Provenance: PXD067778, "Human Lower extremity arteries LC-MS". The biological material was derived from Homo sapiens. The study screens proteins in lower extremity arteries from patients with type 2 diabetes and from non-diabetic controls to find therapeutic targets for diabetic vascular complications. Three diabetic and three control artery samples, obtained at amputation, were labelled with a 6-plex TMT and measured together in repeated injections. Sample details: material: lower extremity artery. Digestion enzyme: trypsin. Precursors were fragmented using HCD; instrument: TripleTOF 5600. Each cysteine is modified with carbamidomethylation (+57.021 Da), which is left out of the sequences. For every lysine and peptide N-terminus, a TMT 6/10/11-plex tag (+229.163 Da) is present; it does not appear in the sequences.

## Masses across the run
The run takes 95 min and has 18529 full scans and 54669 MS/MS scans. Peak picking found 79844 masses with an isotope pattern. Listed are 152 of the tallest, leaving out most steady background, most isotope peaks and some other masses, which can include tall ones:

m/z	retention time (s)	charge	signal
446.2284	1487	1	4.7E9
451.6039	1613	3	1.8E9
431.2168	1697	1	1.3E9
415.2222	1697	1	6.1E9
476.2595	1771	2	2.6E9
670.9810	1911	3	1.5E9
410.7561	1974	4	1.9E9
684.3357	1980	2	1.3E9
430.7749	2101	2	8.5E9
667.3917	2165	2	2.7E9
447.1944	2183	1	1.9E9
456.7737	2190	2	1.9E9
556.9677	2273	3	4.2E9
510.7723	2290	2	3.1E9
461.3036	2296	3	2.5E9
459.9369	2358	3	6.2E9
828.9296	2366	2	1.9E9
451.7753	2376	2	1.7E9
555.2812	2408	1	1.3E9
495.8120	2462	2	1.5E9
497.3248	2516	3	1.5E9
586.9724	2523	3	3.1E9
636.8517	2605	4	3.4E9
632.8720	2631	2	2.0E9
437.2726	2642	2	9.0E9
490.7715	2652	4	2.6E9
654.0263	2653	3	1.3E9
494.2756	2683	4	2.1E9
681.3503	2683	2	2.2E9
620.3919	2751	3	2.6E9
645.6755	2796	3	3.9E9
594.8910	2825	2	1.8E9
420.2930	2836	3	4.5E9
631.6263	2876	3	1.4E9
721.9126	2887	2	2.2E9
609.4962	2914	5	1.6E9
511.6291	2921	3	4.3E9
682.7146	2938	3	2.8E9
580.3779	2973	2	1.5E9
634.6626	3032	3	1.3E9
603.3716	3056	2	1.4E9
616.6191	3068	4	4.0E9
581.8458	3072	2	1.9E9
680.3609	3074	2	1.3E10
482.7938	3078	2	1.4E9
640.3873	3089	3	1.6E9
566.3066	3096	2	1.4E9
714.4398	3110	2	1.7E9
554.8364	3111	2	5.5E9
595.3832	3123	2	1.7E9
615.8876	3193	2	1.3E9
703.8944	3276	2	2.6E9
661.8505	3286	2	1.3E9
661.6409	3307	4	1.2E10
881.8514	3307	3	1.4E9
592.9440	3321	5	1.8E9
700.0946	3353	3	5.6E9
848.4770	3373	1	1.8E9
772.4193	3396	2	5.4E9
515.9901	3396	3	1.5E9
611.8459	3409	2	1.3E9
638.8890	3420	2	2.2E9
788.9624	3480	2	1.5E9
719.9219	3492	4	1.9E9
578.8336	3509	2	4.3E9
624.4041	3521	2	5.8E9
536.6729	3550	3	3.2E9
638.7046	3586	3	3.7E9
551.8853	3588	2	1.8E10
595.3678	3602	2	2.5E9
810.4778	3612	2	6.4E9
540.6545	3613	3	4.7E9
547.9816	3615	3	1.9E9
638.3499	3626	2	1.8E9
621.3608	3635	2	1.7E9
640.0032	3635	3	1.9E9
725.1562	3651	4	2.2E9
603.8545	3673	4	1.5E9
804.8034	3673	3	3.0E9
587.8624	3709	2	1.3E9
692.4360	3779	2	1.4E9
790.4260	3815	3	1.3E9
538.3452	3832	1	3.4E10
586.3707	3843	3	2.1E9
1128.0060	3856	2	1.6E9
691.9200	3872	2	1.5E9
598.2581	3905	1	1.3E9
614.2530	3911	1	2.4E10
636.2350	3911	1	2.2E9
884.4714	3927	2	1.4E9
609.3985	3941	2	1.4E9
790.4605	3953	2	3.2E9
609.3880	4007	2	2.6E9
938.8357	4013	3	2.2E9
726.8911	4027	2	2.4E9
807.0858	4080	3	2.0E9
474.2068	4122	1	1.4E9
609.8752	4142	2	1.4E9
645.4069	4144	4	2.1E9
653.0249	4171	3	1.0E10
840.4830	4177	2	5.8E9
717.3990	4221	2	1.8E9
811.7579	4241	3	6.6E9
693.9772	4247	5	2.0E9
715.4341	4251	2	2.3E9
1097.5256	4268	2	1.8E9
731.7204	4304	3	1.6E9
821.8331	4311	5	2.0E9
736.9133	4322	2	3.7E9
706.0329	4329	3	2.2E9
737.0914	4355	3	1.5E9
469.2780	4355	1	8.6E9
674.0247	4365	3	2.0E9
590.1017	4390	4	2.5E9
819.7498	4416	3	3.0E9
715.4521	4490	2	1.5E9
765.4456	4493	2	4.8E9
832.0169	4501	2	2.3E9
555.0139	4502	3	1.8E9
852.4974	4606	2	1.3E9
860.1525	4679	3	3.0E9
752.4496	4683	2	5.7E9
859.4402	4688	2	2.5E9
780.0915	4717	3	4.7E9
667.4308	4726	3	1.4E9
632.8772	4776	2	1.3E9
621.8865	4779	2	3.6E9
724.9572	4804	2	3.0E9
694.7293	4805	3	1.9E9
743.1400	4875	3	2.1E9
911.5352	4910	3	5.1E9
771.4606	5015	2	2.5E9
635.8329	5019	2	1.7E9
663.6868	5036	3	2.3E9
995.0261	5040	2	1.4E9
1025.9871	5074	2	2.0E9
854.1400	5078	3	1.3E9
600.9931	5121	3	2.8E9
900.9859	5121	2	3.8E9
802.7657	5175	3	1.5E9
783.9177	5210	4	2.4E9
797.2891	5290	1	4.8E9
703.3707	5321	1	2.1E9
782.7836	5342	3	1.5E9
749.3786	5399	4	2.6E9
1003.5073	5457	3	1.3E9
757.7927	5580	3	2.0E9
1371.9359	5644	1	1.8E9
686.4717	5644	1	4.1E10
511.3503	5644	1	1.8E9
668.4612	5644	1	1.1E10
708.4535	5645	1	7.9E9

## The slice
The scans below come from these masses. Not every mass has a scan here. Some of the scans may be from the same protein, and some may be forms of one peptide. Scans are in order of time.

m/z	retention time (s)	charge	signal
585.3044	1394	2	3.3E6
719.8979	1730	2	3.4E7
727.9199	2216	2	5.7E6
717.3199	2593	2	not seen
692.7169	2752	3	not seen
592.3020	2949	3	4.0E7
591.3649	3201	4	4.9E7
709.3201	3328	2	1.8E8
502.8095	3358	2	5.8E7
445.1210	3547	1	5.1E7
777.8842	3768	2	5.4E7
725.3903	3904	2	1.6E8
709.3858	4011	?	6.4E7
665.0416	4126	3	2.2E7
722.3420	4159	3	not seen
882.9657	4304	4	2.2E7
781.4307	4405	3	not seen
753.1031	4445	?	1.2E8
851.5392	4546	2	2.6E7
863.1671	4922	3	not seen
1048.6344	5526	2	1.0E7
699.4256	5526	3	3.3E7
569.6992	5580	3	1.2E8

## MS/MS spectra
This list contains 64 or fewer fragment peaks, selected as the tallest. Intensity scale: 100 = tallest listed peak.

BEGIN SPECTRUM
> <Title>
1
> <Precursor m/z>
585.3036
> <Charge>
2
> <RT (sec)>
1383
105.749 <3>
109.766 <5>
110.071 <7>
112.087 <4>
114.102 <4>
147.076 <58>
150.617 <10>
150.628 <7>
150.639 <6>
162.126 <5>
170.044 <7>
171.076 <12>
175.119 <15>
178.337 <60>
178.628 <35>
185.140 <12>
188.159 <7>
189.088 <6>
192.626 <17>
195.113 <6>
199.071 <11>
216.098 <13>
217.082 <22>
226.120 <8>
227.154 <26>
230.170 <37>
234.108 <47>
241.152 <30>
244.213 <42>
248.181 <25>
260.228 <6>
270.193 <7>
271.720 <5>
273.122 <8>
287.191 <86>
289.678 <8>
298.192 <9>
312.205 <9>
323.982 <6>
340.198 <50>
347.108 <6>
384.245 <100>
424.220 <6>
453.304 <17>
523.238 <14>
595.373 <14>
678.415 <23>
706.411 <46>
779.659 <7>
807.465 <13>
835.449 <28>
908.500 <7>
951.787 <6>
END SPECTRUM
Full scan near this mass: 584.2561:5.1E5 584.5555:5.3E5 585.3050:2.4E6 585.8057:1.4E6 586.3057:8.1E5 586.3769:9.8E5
ID: GPPPQETSQ [confident]
Source protein: Isoform 3 of Myosin-11 (MYH11, P35749-3)
Annotation: 147.076 = y1, 234.108 = y2, 287.191 = b1, 384.245 = b2, 706.411 = b5, 835.449 = b6, 216.098 = y2-H2O, 217.082 = y2-NH3, 453.304 = a3, 678.415 = a5, 171.076 = TS-H2O internal, 189.088 = TS internal, 195.113 = PP internal, 226.120 = PQ internal, 230.170 = cleaved tag

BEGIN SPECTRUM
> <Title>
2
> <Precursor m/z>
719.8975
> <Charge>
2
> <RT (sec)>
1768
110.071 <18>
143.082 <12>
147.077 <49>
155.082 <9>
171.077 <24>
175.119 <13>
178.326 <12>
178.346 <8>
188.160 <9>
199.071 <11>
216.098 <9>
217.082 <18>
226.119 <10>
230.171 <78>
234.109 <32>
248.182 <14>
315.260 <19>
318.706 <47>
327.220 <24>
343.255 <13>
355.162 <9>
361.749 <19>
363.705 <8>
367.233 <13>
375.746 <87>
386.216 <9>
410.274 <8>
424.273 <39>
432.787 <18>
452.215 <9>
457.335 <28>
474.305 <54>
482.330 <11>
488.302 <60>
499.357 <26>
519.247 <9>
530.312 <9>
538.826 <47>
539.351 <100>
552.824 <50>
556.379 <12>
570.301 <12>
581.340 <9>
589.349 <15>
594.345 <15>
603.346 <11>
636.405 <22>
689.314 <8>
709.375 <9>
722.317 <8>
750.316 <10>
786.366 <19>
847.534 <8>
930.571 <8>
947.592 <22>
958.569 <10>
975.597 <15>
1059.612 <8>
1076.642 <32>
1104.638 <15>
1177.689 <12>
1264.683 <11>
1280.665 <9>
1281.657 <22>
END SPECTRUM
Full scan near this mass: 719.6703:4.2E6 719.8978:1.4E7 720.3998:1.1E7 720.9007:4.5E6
Relative to scan 1, the neutral mass is about 269.19 Da heavier. The peaks in common include scan 1's y1 and y2. Moved by the same mass: that scan's b1 to 556.379 (b3 here), b5 to 975.597 (b7 here), b6 to 1104.638 (b8 here).
ID: LRGPPPQETSQ [confident]
Source protein: Isoform 3 of Myosin-11 (MYH11, P35749-3)
Annotation: 147.077 = y1, 234.109 = y2, 689.314 = y6, 786.366 = y7, 343.255 = b1, 499.357 = b2, 556.379 = b3, 375.746 = b5(2+), 847.534 = b6, 424.273 = b6(2+), 975.597 = b7, 488.302 = b7(2+), 1104.638 = b8, 552.824 = b8(2+), 603.346 = b9(2+), 216.098 = y2-H2O, 217.082 = y2-NH3, 482.330 = b2-NH3, 539.351 = b3-NH3, 636.405 = b4-NH3, 367.233 = b5-NH3(2+), 958.569 = b7-NH3, 594.345 = b9-H2O(2+), 315.260 = a1, 1076.642 = a8, 155.082 = GP internal, 226.119 = PQ internal, 355.162 = PQE internal, 452.215 = PPQE internal, 230.171 = cleaved tag

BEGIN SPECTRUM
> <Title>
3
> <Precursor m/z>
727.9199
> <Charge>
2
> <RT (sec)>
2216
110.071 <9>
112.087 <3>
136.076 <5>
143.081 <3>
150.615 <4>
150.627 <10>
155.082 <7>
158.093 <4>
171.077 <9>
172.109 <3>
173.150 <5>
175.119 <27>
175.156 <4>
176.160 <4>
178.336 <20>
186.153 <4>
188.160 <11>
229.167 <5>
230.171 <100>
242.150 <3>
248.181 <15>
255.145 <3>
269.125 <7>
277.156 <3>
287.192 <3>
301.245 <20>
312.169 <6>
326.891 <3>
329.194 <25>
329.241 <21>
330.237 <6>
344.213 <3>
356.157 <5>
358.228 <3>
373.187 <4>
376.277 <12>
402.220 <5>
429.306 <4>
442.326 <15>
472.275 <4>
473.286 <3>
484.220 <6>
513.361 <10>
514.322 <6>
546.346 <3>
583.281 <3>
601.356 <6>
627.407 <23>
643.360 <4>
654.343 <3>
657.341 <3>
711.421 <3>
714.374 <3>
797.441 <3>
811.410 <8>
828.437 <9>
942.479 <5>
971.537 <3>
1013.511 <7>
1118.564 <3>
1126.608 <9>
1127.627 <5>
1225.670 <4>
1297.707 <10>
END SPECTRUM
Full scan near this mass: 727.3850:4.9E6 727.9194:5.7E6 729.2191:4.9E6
ID: VLANPGNSQVAR [confident]
Source protein: Importin subunit beta-1 (KPNB1, Q14974)
Annotation: 175.119 = y1, 473.286 = y4, 828.437 = y8, 942.479 = y9, 1013.511 = y10, 1126.608 = y11, 329.241 = b1, 442.326 = b2, 513.361 = b3, 627.407 = b4, 158.093 = y1-NH3, 657.341 = y6-NH3, 811.410 = y8-NH3, 301.245 = a1, 269.125 = NPG internal, 356.157 = PGNS internal, 484.220 = PGNSQ internal, 112.087 = R-NH3 immonium, 230.171 = cleaved tag

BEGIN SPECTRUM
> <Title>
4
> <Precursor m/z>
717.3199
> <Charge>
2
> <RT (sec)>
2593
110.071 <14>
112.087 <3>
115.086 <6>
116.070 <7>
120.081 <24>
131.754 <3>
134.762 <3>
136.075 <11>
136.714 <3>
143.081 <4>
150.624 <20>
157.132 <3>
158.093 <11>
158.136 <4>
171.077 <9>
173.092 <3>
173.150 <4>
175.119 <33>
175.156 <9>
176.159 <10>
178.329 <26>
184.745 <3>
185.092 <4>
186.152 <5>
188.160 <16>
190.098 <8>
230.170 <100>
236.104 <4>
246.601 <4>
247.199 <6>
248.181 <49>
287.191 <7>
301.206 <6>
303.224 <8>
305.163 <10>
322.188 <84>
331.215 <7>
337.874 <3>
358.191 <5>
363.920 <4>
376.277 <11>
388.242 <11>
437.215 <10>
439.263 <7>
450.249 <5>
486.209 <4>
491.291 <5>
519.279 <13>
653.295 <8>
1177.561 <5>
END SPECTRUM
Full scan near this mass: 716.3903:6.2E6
ID: TGMM[+15.9949]DTDDFR [confident]
Source protein: Isoform 2 of Alpha-actinin-1 (ACTN1, P12814-2) (or a close relative)
Annotation: 175.119 = y1, 322.188 = y2, 437.215 = y3, 653.295 = y5, 331.215 = b1, 388.242 = b2, 519.279 = b3, 158.093 = y1-NH3, 305.163 = y2-NH3, 303.224 = a1, 491.291 = a3, 112.087 = R-NH3 immonium, 120.081 = F immonium, 230.170 = cleaved tag

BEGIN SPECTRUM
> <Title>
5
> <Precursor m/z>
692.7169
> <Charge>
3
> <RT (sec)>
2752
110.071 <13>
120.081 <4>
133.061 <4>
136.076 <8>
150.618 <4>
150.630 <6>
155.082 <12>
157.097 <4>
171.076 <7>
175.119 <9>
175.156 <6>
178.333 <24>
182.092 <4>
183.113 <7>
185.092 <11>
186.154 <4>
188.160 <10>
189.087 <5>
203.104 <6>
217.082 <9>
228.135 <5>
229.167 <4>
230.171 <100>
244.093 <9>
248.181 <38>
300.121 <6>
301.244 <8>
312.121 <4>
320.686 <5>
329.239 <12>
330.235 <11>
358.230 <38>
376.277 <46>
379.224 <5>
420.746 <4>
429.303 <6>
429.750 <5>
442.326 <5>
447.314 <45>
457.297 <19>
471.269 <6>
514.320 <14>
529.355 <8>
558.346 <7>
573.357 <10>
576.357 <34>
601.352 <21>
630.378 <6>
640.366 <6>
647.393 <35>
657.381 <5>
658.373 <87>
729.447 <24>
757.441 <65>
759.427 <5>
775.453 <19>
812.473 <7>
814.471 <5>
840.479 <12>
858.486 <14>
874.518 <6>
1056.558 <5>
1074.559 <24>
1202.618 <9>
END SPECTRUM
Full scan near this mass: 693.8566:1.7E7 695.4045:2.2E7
ID: QVGSGVTTDQVQAEAK [confident]
Source protein: Immunoglobulin heavy constant mu (IGHM, P01871) (or a close relative)
Annotation: 376.277 = y1, 447.314 = y2, 576.357 = y3, 647.393 = y4, 775.453 = y5, 874.518 = y6, 358.230 = b1, 457.297 = b2, 514.320 = b3, 601.352 = b4, 658.373 = b5, 757.441 = b6, 858.486 = b7, 1074.559 = b9, 1202.618 = b10, 558.346 = y3-H2O, 379.224 = y5-H2O(2+), 640.366 = b5-H2O, 840.479 = b7-H2O, 1056.558 = b9-H2O, 330.235 = a1, 429.303 = a2, 573.357 = a4, 630.378 = a5, 729.447 = a6, 157.097 = VG internal, 185.092 = TT-H2O internal, 189.087 = TD-CO internal, 203.104 = TT internal, 217.082 = TD internal, 228.135 = QV internal, 244.093 = DQ internal, 230.171 = cleaved tag

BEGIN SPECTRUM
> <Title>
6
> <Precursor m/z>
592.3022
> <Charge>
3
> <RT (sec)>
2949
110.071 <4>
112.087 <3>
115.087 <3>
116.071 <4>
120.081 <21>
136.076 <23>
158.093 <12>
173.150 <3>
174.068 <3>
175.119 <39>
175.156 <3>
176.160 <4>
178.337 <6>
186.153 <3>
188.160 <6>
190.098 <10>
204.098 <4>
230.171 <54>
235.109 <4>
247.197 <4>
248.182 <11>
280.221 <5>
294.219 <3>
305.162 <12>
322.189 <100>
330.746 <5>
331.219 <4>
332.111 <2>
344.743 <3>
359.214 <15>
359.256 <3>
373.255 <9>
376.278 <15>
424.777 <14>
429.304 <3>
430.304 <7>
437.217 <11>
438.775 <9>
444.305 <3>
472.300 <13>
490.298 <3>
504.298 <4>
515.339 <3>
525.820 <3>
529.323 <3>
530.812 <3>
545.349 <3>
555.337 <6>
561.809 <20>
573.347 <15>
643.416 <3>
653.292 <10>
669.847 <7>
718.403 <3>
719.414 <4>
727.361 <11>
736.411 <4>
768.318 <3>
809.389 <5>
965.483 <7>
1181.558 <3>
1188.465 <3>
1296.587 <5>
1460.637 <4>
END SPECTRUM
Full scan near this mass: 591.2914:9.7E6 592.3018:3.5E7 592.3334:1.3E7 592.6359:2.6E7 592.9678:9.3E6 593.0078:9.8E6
Against scan 4, this peptide measures about 341.26 Da heavier. Shared peaks include scan 4's y1, y2, y3 and y5.
ID: KTGMMDTDDFR [confident]
Source protein: Isoform 2 of Alpha-actinin-1 (ACTN1, P12814-2) (or a close relative)
Annotation: 175.119 = y1, 322.189 = y2, 437.217 = y3, 653.292 = y5, 768.318 = y6, 1188.465 = y10, 294.219 = b1(2+), 344.743 = b2(2+), 373.255 = b3(2+), 438.775 = b4(2+), 504.298 = b5(2+), 561.809 = b6(2+), 669.847 = b8(2+), 727.361 = b9(2+), 158.093 = y1-NH3, 305.162 = y2-NH3, 332.111 = DTD internal, 112.087 = R-NH3 immonium, 120.081 = F immonium, 230.171 = cleaved tag

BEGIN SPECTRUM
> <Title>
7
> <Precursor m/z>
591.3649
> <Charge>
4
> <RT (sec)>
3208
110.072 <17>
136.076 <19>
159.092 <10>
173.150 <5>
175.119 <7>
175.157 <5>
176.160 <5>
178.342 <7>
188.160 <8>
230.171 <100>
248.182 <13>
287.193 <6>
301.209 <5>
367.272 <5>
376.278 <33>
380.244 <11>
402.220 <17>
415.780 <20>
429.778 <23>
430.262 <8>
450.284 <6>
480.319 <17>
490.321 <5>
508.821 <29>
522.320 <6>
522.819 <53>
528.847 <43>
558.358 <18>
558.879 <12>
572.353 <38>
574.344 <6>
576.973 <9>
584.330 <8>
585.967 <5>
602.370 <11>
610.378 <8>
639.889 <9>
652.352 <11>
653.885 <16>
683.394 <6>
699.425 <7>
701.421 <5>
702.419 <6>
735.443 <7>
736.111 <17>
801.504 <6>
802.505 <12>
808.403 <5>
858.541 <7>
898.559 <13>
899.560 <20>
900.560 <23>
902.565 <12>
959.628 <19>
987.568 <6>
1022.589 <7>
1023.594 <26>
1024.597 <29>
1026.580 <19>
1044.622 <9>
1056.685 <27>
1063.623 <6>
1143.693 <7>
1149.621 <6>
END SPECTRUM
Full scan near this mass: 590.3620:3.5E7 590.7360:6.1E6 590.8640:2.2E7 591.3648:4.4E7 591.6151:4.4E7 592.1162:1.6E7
ID: GDKVWVYPPEKK [confident]
Source protein: Hemopexin (HPX, P02790)
Annotation: 376.278 = y1, 367.272 = y2(2+), 959.628 = y4, 480.319 = y4(2+), 1056.685 = y5, 528.847 = y5(2+), 610.378 = y6(2+), 287.193 = b1, 402.220 = b2, 380.244 = b3(2+), 858.541 = b4, 429.778 = b4(2+), 1044.622 = b5, 522.819 = b5(2+), 1143.693 = b6, 572.353 = b6(2+), 653.885 = b7(2+), 136.076 = Y immonium, 159.092 = W immonium, 230.171 = cleaved tag

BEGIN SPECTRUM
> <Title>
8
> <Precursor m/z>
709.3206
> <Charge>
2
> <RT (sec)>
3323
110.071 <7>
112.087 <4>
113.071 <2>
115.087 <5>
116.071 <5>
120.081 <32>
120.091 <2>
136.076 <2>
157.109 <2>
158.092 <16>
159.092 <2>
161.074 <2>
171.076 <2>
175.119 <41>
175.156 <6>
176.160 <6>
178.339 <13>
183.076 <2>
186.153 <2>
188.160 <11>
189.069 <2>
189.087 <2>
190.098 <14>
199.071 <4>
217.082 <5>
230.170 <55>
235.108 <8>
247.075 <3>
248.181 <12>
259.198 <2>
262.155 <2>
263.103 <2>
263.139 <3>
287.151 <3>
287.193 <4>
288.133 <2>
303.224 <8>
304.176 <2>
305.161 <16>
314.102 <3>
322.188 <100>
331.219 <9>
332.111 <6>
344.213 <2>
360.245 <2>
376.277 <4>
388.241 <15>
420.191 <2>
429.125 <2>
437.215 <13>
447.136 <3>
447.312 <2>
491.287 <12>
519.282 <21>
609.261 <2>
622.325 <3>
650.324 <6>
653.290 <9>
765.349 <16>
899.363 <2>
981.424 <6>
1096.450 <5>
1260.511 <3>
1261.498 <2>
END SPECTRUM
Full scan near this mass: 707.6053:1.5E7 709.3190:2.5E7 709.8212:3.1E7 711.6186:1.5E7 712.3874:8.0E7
Against scan 4, the neutral mass is about 16.00 Da lighter. Shared peaks include scan 4's b1, b2, b3, y1, y2, y3 and y5.
ID: TGMMDTDDFR [confident]
Source protein: Isoform 2 of Alpha-actinin-1 (ACTN1, P12814-2) (or a close relative)
Annotation: 175.119 = y1, 322.188 = y2, 437.215 = y3, 653.290 = y5, 899.363 = y7, 331.219 = b1, 388.241 = b2, 519.282 = b3, 650.324 = b4, 765.349 = b5, 981.424 = b7, 1096.450 = b8, 157.109 = y1-H2O, 158.092 = y1-NH3, 304.176 = y2-H2O, 305.161 = y2-NH3, 420.191 = y3-NH3, 303.224 = a1, 360.245 = a2, 491.287 = a3, 622.325 = a4, 161.074 = GM-CO internal, 189.069 = GM internal, 189.087 = DT-CO internal, 199.071 = DT-H2O internal, 217.082 = DT internal, 235.108 = DF-CO internal, 247.075 = MD internal, 263.103 = DF internal, 314.102 = DTD-H2O internal, 332.111 = DTD internal, 447.136 = DTDD internal, 112.087 = R-NH3 immonium, 120.081 = F immonium, 230.170 = cleaved tag

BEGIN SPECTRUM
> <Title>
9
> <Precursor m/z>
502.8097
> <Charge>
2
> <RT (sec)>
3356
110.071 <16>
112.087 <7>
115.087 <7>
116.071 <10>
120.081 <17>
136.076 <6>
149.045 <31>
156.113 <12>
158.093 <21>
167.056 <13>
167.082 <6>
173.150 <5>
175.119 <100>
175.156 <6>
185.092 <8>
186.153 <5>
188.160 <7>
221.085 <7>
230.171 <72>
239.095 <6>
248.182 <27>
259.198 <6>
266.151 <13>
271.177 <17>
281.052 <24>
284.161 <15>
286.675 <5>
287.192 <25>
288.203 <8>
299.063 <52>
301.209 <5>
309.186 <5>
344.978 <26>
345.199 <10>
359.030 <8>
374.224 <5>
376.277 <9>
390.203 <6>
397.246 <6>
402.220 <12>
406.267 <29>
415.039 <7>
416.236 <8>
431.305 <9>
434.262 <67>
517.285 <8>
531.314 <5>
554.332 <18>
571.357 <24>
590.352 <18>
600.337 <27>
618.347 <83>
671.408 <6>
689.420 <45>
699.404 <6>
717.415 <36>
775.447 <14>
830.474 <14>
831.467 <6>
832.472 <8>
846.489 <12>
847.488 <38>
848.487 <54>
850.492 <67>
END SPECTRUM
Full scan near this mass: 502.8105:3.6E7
ID: GFPSVLR [confident]
Source protein: Immunoglobulin heavy constant mu (IGHM, P01871) (or a close relative)
Annotation: 175.119 = y1, 288.203 = y2, 571.357 = y5, 287.192 = b1, 434.262 = b2, 531.314 = b3, 618.347 = b4, 717.415 = b5, 158.093 = y1-NH3, 271.177 = y2-NH3, 554.332 = y5-NH3, 600.337 = b4-H2O, 699.404 = b5-H2O, 259.198 = a1, 406.267 = a2, 590.352 = a4, 689.420 = a5, 266.151 = PSV-H2O internal, 284.161 = PSV internal, 397.246 = PSVL internal, 112.087 = R-NH3 immonium, 120.081 = F immonium, 230.171 = cleaved tag

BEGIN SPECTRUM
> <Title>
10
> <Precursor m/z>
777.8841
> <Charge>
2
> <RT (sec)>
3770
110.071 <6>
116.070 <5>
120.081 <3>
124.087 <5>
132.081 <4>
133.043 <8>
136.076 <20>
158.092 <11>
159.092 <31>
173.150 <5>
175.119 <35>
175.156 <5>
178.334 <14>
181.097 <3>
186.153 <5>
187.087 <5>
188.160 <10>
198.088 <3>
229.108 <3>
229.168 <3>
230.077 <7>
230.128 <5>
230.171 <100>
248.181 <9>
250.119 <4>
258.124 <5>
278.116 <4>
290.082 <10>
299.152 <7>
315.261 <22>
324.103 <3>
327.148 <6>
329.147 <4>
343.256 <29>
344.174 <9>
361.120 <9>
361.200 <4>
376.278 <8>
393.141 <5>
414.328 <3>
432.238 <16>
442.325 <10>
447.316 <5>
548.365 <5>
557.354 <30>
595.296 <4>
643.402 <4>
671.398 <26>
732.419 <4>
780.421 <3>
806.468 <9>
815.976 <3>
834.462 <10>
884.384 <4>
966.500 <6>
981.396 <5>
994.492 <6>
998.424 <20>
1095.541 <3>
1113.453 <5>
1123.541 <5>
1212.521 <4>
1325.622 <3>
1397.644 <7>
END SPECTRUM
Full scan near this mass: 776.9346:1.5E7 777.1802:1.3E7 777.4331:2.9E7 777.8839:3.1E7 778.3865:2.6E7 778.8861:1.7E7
ID: LVDNYCEAWR [confident]
Source protein: Collagen alpha-1(XV) chain (COL15A1, P39059)
Annotation: 175.119 = y1, 361.200 = y2, 432.238 = y3, 884.384 = y6, 998.424 = y7, 1113.453 = y8, 1212.521 = y9, 343.256 = b1, 442.325 = b2, 557.354 = b3, 671.398 = b4, 834.462 = b5, 994.492 = b6, 1123.541 = b7, 158.092 = y1-NH3, 344.174 = y2-NH3, 981.396 = y7-NH3, 315.261 = a1, 414.328 = a2, 643.402 = a4, 806.468 = a5, 966.500 = a6, 1095.541 = a7, 230.077 = DN internal, 230.128 = AW-CO internal, 250.119 = NY-CO internal, 258.124 = AW internal, 278.116 = NY internal, 290.082 = CE internal, 324.103 = YC internal, 329.147 = VDN internal, 361.120 = CEA internal, 393.141 = DNY internal, 133.043 = C(cam) immonium, 136.076 = Y immonium, 159.092 = W immonium, 230.171 = cleaved tag

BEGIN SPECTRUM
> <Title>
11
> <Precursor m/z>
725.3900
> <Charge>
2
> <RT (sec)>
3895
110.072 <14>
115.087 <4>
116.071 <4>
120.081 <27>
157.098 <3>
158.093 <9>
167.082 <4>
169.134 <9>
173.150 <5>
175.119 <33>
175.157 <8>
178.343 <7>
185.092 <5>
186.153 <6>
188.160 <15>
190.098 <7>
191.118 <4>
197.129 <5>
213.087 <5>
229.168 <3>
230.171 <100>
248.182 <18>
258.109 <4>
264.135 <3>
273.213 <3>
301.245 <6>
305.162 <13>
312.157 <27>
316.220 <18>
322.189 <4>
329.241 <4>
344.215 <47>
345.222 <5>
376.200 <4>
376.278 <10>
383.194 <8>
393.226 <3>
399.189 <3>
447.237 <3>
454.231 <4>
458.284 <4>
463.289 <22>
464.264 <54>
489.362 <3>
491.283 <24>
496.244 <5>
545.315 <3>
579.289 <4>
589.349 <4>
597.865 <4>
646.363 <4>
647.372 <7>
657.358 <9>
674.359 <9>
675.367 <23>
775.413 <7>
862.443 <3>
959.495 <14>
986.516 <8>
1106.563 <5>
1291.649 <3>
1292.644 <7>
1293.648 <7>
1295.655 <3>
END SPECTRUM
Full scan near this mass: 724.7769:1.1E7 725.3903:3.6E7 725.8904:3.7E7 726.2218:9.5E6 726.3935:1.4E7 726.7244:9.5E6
ID: NFPSPVDAAFR [confident]
Source protein: Hemopexin (HPX, P02790)
Annotation: 175.119 = y1, 322.189 = y2, 393.226 = y3, 464.264 = y4, 579.289 = y5, 775.413 = y7, 862.443 = y8, 959.495 = y9, 1106.563 = y10, 344.215 = b1, 491.283 = b2, 675.367 = b4, 986.516 = b7, 158.093 = y1-NH3, 305.162 = y2-NH3, 376.200 = y3-NH3, 447.237 = y4-NH3, 657.358 = b4-H2O, 316.220 = a1, 463.289 = a2, 647.372 = a4, 157.098 = PS-CO internal, 167.082 = PS-H2O internal, 169.134 = PV-CO internal, 185.092 = PS internal, 197.129 = PV internal, 258.109 = DAA internal, 312.157 = PVD internal, 383.194 = PVDA internal, 399.189 = SPVD internal, 454.231 = PVDAA internal, 496.244 = PSPVD internal, 120.081 = F immonium, 230.171 = cleaved tag

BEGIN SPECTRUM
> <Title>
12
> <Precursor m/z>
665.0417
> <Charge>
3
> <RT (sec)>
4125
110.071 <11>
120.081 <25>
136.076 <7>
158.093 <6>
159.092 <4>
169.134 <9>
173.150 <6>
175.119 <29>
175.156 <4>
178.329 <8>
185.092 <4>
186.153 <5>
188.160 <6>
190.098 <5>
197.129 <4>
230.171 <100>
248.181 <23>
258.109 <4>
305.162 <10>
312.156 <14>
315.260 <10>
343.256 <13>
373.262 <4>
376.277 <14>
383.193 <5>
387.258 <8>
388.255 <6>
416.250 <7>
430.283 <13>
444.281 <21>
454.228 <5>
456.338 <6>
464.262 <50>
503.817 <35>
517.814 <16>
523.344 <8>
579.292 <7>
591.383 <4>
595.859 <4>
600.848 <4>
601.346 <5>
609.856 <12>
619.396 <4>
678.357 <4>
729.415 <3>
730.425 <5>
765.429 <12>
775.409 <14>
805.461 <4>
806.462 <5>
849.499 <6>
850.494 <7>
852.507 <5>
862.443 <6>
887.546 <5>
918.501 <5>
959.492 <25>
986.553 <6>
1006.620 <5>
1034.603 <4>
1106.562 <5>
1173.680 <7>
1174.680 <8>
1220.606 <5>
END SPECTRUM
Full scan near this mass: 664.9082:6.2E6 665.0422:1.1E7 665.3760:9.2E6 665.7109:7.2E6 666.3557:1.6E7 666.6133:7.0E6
Compared with scan 11, this peptide measures about 543.34 Da heavier. The peaks in common include scan 11's y1, y4, y5, y7, y8, y9 and y10. Moved by the same mass: scan 11's b1 to 887.546 (b3 here).
ID: WKNFPSPVDAAFR [confident]
Source protein: Hemopexin (HPX, P02790)
Annotation: 175.119 = y1, 464.262 = y4, 579.292 = y5, 678.357 = y6, 775.409 = y7, 862.443 = y8, 959.492 = y9, 1106.562 = y10, 1220.606 = y11, 416.250 = b1, 387.258 = b2(2+), 887.546 = b3, 444.281 = b3(2+), 517.814 = b4(2+), 609.856 = b6(2+), 765.429 = b9(2+), 158.093 = y1-NH3, 305.162 = y2-NH3, 600.848 = b6-H2O(2+), 601.346 = b6-NH3(2+), 388.255 = a1, 169.134 = PV-CO internal, 185.092 = PS internal, 197.129 = PV internal, 258.109 = DAA internal, 312.156 = PVD internal, 383.193 = PVDA internal, 454.228 = PVDAA internal, 120.081 = F immonium, 159.092 = W immonium, 230.171 = cleaved tag

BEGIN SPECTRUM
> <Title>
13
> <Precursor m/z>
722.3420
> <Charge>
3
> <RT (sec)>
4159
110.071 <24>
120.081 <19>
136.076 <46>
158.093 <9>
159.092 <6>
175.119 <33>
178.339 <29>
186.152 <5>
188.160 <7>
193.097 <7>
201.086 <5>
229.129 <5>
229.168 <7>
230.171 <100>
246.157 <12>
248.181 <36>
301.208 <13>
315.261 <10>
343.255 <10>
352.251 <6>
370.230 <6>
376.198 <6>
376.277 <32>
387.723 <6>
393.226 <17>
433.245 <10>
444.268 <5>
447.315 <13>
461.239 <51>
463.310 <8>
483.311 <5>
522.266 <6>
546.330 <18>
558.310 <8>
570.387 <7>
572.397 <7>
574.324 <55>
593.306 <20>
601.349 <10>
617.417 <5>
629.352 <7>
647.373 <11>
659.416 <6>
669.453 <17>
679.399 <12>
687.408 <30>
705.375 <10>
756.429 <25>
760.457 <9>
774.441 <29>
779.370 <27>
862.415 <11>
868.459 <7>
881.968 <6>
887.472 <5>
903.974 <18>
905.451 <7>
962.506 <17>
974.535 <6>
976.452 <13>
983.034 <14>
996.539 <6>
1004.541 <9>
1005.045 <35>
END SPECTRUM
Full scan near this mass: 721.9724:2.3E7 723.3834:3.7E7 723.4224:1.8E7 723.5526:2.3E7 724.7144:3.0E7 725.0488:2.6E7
ID: ACLISMGYNM[+15.9949]GEAEFAR [confident]
Source protein: Isoform 2 of Alpha-actinin-1 (ACTN1, P12814-2) (or a close relative)
Annotation: 175.119 = y1, 246.157 = y2, 393.226 = y3, 522.266 = y4, 593.306 = y5, 779.370 = y7, 301.208 = b1, 461.239 = b2, 574.324 = b3, 687.408 = b4, 774.441 = b5, 962.506 = b7, 158.093 = y1-NH3, 229.129 = y2-NH3, 376.198 = y3-NH3, 976.452 = y9-CH4SO, 756.429 = b5-H2O, 887.472 = b6-H2O, 433.245 = a2, 546.330 = a3, 659.416 = a4, 201.086 = EA internal, 120.081 = F immonium, 136.076 = Y immonium, 230.171 = cleaved tag

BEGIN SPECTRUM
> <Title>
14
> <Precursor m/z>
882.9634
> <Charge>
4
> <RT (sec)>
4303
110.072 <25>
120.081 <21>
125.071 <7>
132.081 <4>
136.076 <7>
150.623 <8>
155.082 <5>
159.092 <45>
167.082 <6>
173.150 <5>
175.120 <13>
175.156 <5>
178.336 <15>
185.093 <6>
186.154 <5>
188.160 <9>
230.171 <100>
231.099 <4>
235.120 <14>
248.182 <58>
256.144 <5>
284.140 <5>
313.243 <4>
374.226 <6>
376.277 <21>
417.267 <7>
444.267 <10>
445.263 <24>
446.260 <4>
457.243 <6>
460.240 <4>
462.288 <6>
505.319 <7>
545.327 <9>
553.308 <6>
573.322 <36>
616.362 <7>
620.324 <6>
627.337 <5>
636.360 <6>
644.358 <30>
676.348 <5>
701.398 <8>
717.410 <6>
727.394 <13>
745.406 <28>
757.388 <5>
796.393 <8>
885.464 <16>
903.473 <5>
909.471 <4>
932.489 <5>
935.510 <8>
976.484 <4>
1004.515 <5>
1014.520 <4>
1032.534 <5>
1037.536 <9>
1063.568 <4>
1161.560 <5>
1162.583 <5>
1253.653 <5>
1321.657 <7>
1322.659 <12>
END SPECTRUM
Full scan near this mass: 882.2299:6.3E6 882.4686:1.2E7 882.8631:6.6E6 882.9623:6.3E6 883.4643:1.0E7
ID: SGAQATWTELPWPHEKVDGALCMEK [confident]
Source protein: Hemopexin (HPX, P02790)
Annotation: 376.277 = y1, 505.319 = y2, 636.360 = y3, 796.393 = y4, 909.471 = y5, 1037.536 = y7, 374.226 = b2, 445.263 = b3, 573.322 = b4, 644.358 = b5, 745.406 = b6, 1032.534 = b8, 627.337 = b5-NH3, 727.394 = b6-H2O, 1014.520 = b8-H2O, 417.267 = a3, 545.327 = a4, 616.362 = a5, 717.410 = a6, 110.072 = H immonium, 159.092 = W immonium, 230.171 = cleaved tag

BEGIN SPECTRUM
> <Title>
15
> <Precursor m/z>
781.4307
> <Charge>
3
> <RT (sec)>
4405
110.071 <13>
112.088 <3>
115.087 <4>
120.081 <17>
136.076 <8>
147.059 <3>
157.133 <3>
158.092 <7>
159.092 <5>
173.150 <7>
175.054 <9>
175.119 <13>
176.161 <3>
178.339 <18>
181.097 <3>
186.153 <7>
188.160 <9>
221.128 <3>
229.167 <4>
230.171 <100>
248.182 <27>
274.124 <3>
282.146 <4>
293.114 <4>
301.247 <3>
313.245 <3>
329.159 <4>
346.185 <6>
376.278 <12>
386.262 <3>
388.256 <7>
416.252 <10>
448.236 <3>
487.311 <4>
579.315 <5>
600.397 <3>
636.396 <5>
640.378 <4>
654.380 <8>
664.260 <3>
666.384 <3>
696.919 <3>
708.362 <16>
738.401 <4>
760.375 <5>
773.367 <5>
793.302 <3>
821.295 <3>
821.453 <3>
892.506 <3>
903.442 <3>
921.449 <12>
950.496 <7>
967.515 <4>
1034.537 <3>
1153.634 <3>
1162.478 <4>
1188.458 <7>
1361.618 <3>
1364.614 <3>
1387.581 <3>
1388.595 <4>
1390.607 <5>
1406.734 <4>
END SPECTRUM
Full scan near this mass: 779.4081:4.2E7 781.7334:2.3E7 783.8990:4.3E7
ID: WYEIEKIPTTFENGR picked at isotope +1 [confident]
Source protein: Apolipoprotein D (APOD, P05090)
Annotation: 175.119 = y1, 346.185 = y3, 921.449 = y8, 1034.537 = y9, 416.252 = b1, 579.315 = b2, 708.362 = b3, 821.453 = b4, 950.496 = b5, 654.380 = b6(2+), 158.092 = y1-NH3, 329.159 = y3-NH3, 903.442 = y8-H2O, 388.256 = a1, 600.397 = IEK internal, 112.088 = R-NH3 immonium, 120.081 = F immonium, 136.076 = Y immonium, 159.092 = W immonium, 230.171 = cleaved tag

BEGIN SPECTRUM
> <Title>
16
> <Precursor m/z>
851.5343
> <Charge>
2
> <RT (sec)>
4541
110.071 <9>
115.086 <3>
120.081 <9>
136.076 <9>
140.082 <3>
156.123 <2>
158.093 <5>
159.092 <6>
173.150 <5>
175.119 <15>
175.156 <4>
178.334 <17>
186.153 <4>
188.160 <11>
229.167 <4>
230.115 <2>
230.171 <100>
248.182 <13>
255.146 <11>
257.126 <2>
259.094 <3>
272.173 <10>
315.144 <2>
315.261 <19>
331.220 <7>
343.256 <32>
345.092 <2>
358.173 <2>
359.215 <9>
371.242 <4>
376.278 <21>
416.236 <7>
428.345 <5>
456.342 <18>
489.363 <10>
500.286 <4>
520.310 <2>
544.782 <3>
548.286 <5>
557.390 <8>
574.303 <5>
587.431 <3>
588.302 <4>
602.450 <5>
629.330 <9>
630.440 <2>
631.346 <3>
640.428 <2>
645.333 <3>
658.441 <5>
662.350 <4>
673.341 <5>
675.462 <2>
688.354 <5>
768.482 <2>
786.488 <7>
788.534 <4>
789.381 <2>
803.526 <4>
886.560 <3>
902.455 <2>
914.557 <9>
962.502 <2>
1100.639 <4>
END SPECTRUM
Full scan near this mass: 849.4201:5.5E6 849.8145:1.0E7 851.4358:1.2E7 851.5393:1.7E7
ID: LITTQQWLIK [probable]
Source protein: ATP synthase F(0) complex subunit a (MT-ATP6, P00846)
Annotation: 376.278 = y1, 489.363 = y2, 602.450 = y3, 788.534 = y4, 343.256 = b1, 456.342 = b2, 557.390 = b3, 658.441 = b4, 914.557 = b6, 1100.639 = b7, 640.428 = b4-H2O, 768.482 = b5-H2O, 315.261 = a1, 428.345 = a2, 630.440 = a4, 886.560 = a6, 358.173 = TQQ internal, 159.092 = W immonium, 230.171 = cleaved tag

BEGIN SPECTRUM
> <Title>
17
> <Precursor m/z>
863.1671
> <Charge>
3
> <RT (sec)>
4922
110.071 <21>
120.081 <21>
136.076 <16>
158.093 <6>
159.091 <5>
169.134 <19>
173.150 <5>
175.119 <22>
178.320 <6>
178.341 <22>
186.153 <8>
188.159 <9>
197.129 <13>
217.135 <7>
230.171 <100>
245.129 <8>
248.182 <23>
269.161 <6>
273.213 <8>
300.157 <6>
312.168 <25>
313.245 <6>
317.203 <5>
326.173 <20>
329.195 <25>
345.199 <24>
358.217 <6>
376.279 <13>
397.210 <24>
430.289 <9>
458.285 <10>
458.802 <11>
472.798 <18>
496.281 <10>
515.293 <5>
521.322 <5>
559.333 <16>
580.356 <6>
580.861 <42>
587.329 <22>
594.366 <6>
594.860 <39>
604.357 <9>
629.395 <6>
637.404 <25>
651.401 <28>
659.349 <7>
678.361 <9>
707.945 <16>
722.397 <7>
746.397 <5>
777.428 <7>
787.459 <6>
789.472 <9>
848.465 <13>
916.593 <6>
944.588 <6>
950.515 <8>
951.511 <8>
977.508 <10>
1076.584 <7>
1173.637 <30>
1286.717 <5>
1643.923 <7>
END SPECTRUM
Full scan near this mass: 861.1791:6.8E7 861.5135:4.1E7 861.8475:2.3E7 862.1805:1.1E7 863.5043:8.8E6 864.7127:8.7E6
ID: DLEKPFLLPVEAVYSVPGR [confident]
Source protein: Elongation factor Tu, mitochondrial (TUFM, P49411)
Annotation: 175.119 = y1, 329.195 = y3, 515.293 = y5, 678.361 = y6, 777.428 = y7, 848.465 = y8, 977.508 = y9, 1076.584 = y10, 1173.637 = y11, 1286.717 = y12, 1643.923 = y15, 345.199 = b1, 458.285 = b2, 587.329 = b3, 944.588 = b4, 472.798 = b4(2+), 521.322 = b5(2+), 594.860 = b6(2+), 651.401 = b7(2+), 707.945 = b8(2+), 158.093 = y1-NH3, 312.168 = y3-NH3, 317.203 = a1, 430.289 = a2, 559.333 = a3, 916.593 = a4, 169.134 = PV-CO internal, 197.129 = PV internal, 217.135 = PF-CO internal, 245.129 = PF internal, 300.157 = VEA internal, 326.173 = PVE internal, 397.210 = PVEA internal, 496.281 = PVEAV internal, 120.081 = F immonium, 136.076 = Y immonium, 230.171 = cleaved tag

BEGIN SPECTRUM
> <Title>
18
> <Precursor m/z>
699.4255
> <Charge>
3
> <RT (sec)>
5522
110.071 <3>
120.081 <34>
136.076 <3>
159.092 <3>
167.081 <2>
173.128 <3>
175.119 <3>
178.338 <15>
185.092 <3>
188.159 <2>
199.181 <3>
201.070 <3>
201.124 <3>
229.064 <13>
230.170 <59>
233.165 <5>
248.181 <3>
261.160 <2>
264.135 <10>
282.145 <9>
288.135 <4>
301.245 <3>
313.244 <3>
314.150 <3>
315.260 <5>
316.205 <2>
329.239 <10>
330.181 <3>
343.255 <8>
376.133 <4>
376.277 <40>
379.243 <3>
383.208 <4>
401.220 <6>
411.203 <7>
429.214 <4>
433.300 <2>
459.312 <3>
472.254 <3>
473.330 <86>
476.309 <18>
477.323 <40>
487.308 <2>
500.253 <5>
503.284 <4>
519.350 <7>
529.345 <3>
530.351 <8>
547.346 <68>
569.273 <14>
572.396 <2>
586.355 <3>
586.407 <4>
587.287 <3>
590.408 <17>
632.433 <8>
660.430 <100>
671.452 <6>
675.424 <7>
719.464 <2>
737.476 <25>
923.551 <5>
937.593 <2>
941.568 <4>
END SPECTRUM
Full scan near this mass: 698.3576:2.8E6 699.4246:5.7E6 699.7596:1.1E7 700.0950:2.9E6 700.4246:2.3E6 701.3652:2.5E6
ID: VFAIPPSFASIFLTK [confident]
Source protein: Immunoglobulin heavy constant mu (IGHM, P01871) (or a close relative)
Annotation: 376.277 = y1, 477.323 = y2, 590.408 = y3, 737.476 = y4, 937.593 = y6, 329.239 = b1, 476.309 = b2, 547.346 = b3, 660.430 = b4, 941.568 = b7, 459.312 = y2-H2O, 572.396 = y3-H2O, 719.464 = y4-H2O, 923.551 = b7-H2O, 301.245 = a1, 519.350 = a3, 632.433 = a4, 167.081 = PS-H2O internal, 173.128 = SI-CO internal, 185.092 = PS internal, 201.124 = SI internal, 233.165 = IF-CO internal, 261.160 = IF internal, 264.135 = PPS-H2O internal, 282.145 = PPS internal, 429.214 = PPSF internal, 500.253 = PPSFA internal, 587.287 = PPSFAS internal, 120.081 = F immonium, 230.170 = cleaved tag

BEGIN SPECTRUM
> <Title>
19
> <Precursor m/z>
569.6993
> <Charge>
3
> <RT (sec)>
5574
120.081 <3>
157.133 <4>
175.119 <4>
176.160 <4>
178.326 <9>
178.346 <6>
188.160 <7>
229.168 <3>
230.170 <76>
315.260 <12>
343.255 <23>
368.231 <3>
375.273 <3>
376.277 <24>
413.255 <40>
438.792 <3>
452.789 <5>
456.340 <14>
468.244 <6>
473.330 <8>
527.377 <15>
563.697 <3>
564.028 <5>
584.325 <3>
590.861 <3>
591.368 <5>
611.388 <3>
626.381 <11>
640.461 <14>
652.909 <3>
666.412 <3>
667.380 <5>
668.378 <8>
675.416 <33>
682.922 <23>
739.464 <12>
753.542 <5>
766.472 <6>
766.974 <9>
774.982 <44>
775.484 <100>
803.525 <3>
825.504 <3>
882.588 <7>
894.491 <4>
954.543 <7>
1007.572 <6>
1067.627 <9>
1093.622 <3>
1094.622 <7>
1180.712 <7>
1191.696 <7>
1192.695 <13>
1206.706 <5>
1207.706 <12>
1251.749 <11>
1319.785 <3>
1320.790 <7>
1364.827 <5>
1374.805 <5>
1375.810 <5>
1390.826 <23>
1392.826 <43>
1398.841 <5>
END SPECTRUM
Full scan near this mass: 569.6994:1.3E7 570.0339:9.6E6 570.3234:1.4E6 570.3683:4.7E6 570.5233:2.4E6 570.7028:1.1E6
ID: LIKDFQQK [possible]
Source protein: Neurabin-1 (PPP1R9A, Q9ULJ8), if the peptide is right
Annotation: 376.277 = y1, 894.491 = y5, 1251.749 = y6, 626.381 = y6(2+), 1364.827 = y7, 682.922 = y7(2+), 343.255 = b1, 456.340 = b2, 666.412 = b7(2+), 315.260 = a1, 563.697 = parent-H2O(3+), 564.028 = parent-NH3(3+), 120.081 = F immonium, 230.170 = cleaved tag

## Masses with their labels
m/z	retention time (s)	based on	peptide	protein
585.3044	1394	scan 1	GPPPQETSQ	MYH11
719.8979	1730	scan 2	LRGPPPQETSQ	MYH11
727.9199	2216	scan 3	VLANPGNSQVAR	KPNB1
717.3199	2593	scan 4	TGMM[+15.9949]DTDDFR	ACTN1 (or a close relative)
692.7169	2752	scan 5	QVGSGVTTDQVQAEAK	IGHM (or a close relative)
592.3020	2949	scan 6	KTGMMDTDDFR	ACTN1 (or a close relative)
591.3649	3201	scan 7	GDKVWVYPPEKK	HPX
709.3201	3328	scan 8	TGMMDTDDFR	ACTN1 (or a close relative)
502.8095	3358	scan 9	GFPSVLR	IGHM (or a close relative)
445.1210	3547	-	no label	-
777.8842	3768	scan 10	LVDNYCEAWR	COL15A1
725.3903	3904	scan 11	NFPSPVDAAFR	HPX
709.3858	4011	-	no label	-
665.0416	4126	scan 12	WKNFPSPVDAAFR	HPX
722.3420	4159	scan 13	ACLISMGYNM[+15.9949]GEAEFAR	ACTN1 (or a close relative)
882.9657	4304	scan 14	SGAQATWTELPWPHEKVDGALCMEK	HPX
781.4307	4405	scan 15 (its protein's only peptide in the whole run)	WYEIEKIPTTFENGR picked at isotope +1	APOD (rests on one peptide)
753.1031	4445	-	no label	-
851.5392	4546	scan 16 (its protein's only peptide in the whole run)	LITTQQWLIK	MT-ATP6 (rests on one peptide)
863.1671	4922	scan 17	DLEKPFLLPVEAVYSVPGR	TUFM
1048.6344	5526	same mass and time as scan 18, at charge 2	VFAIPPSFASIFLTK	IGHM (or a close relative)
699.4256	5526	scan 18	VFAIPPSFASIFLTK	IGHM (or a close relative)
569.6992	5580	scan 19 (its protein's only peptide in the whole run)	LIKDFQQK (uncertain)	PPP1R9A, if the peptide is right (rests on one peptide)

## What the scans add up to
- Scans 1 and 2: 2 peptides of Isoform 3 of Myosin-11 (MYH11, P35749-3). These scans cover residues 1935-1945 of its 1945 residues.
- Scans 4, 6, 8 and 13: 3 peptides of Isoform 2 of Alpha-actinin-1 (ACTN1, P12814-2). These scans cover residues 762-789 of its 887 residues. Each could also come from a close relative.
- Scans 5, 9 and 18: 3 peptides of Immunoglobulin heavy constant mu (IGHM, P01871). These scans cover residues 55-61, 154-169 and 224-238 of its 474 residues. Each could also come from a close relative.
- Scans 7, 11, 12 and 14: 4 peptides of Hemopexin (HPX, P02790). These scans cover residues 90-102, 113-124 and 387-411 of its 462 residues.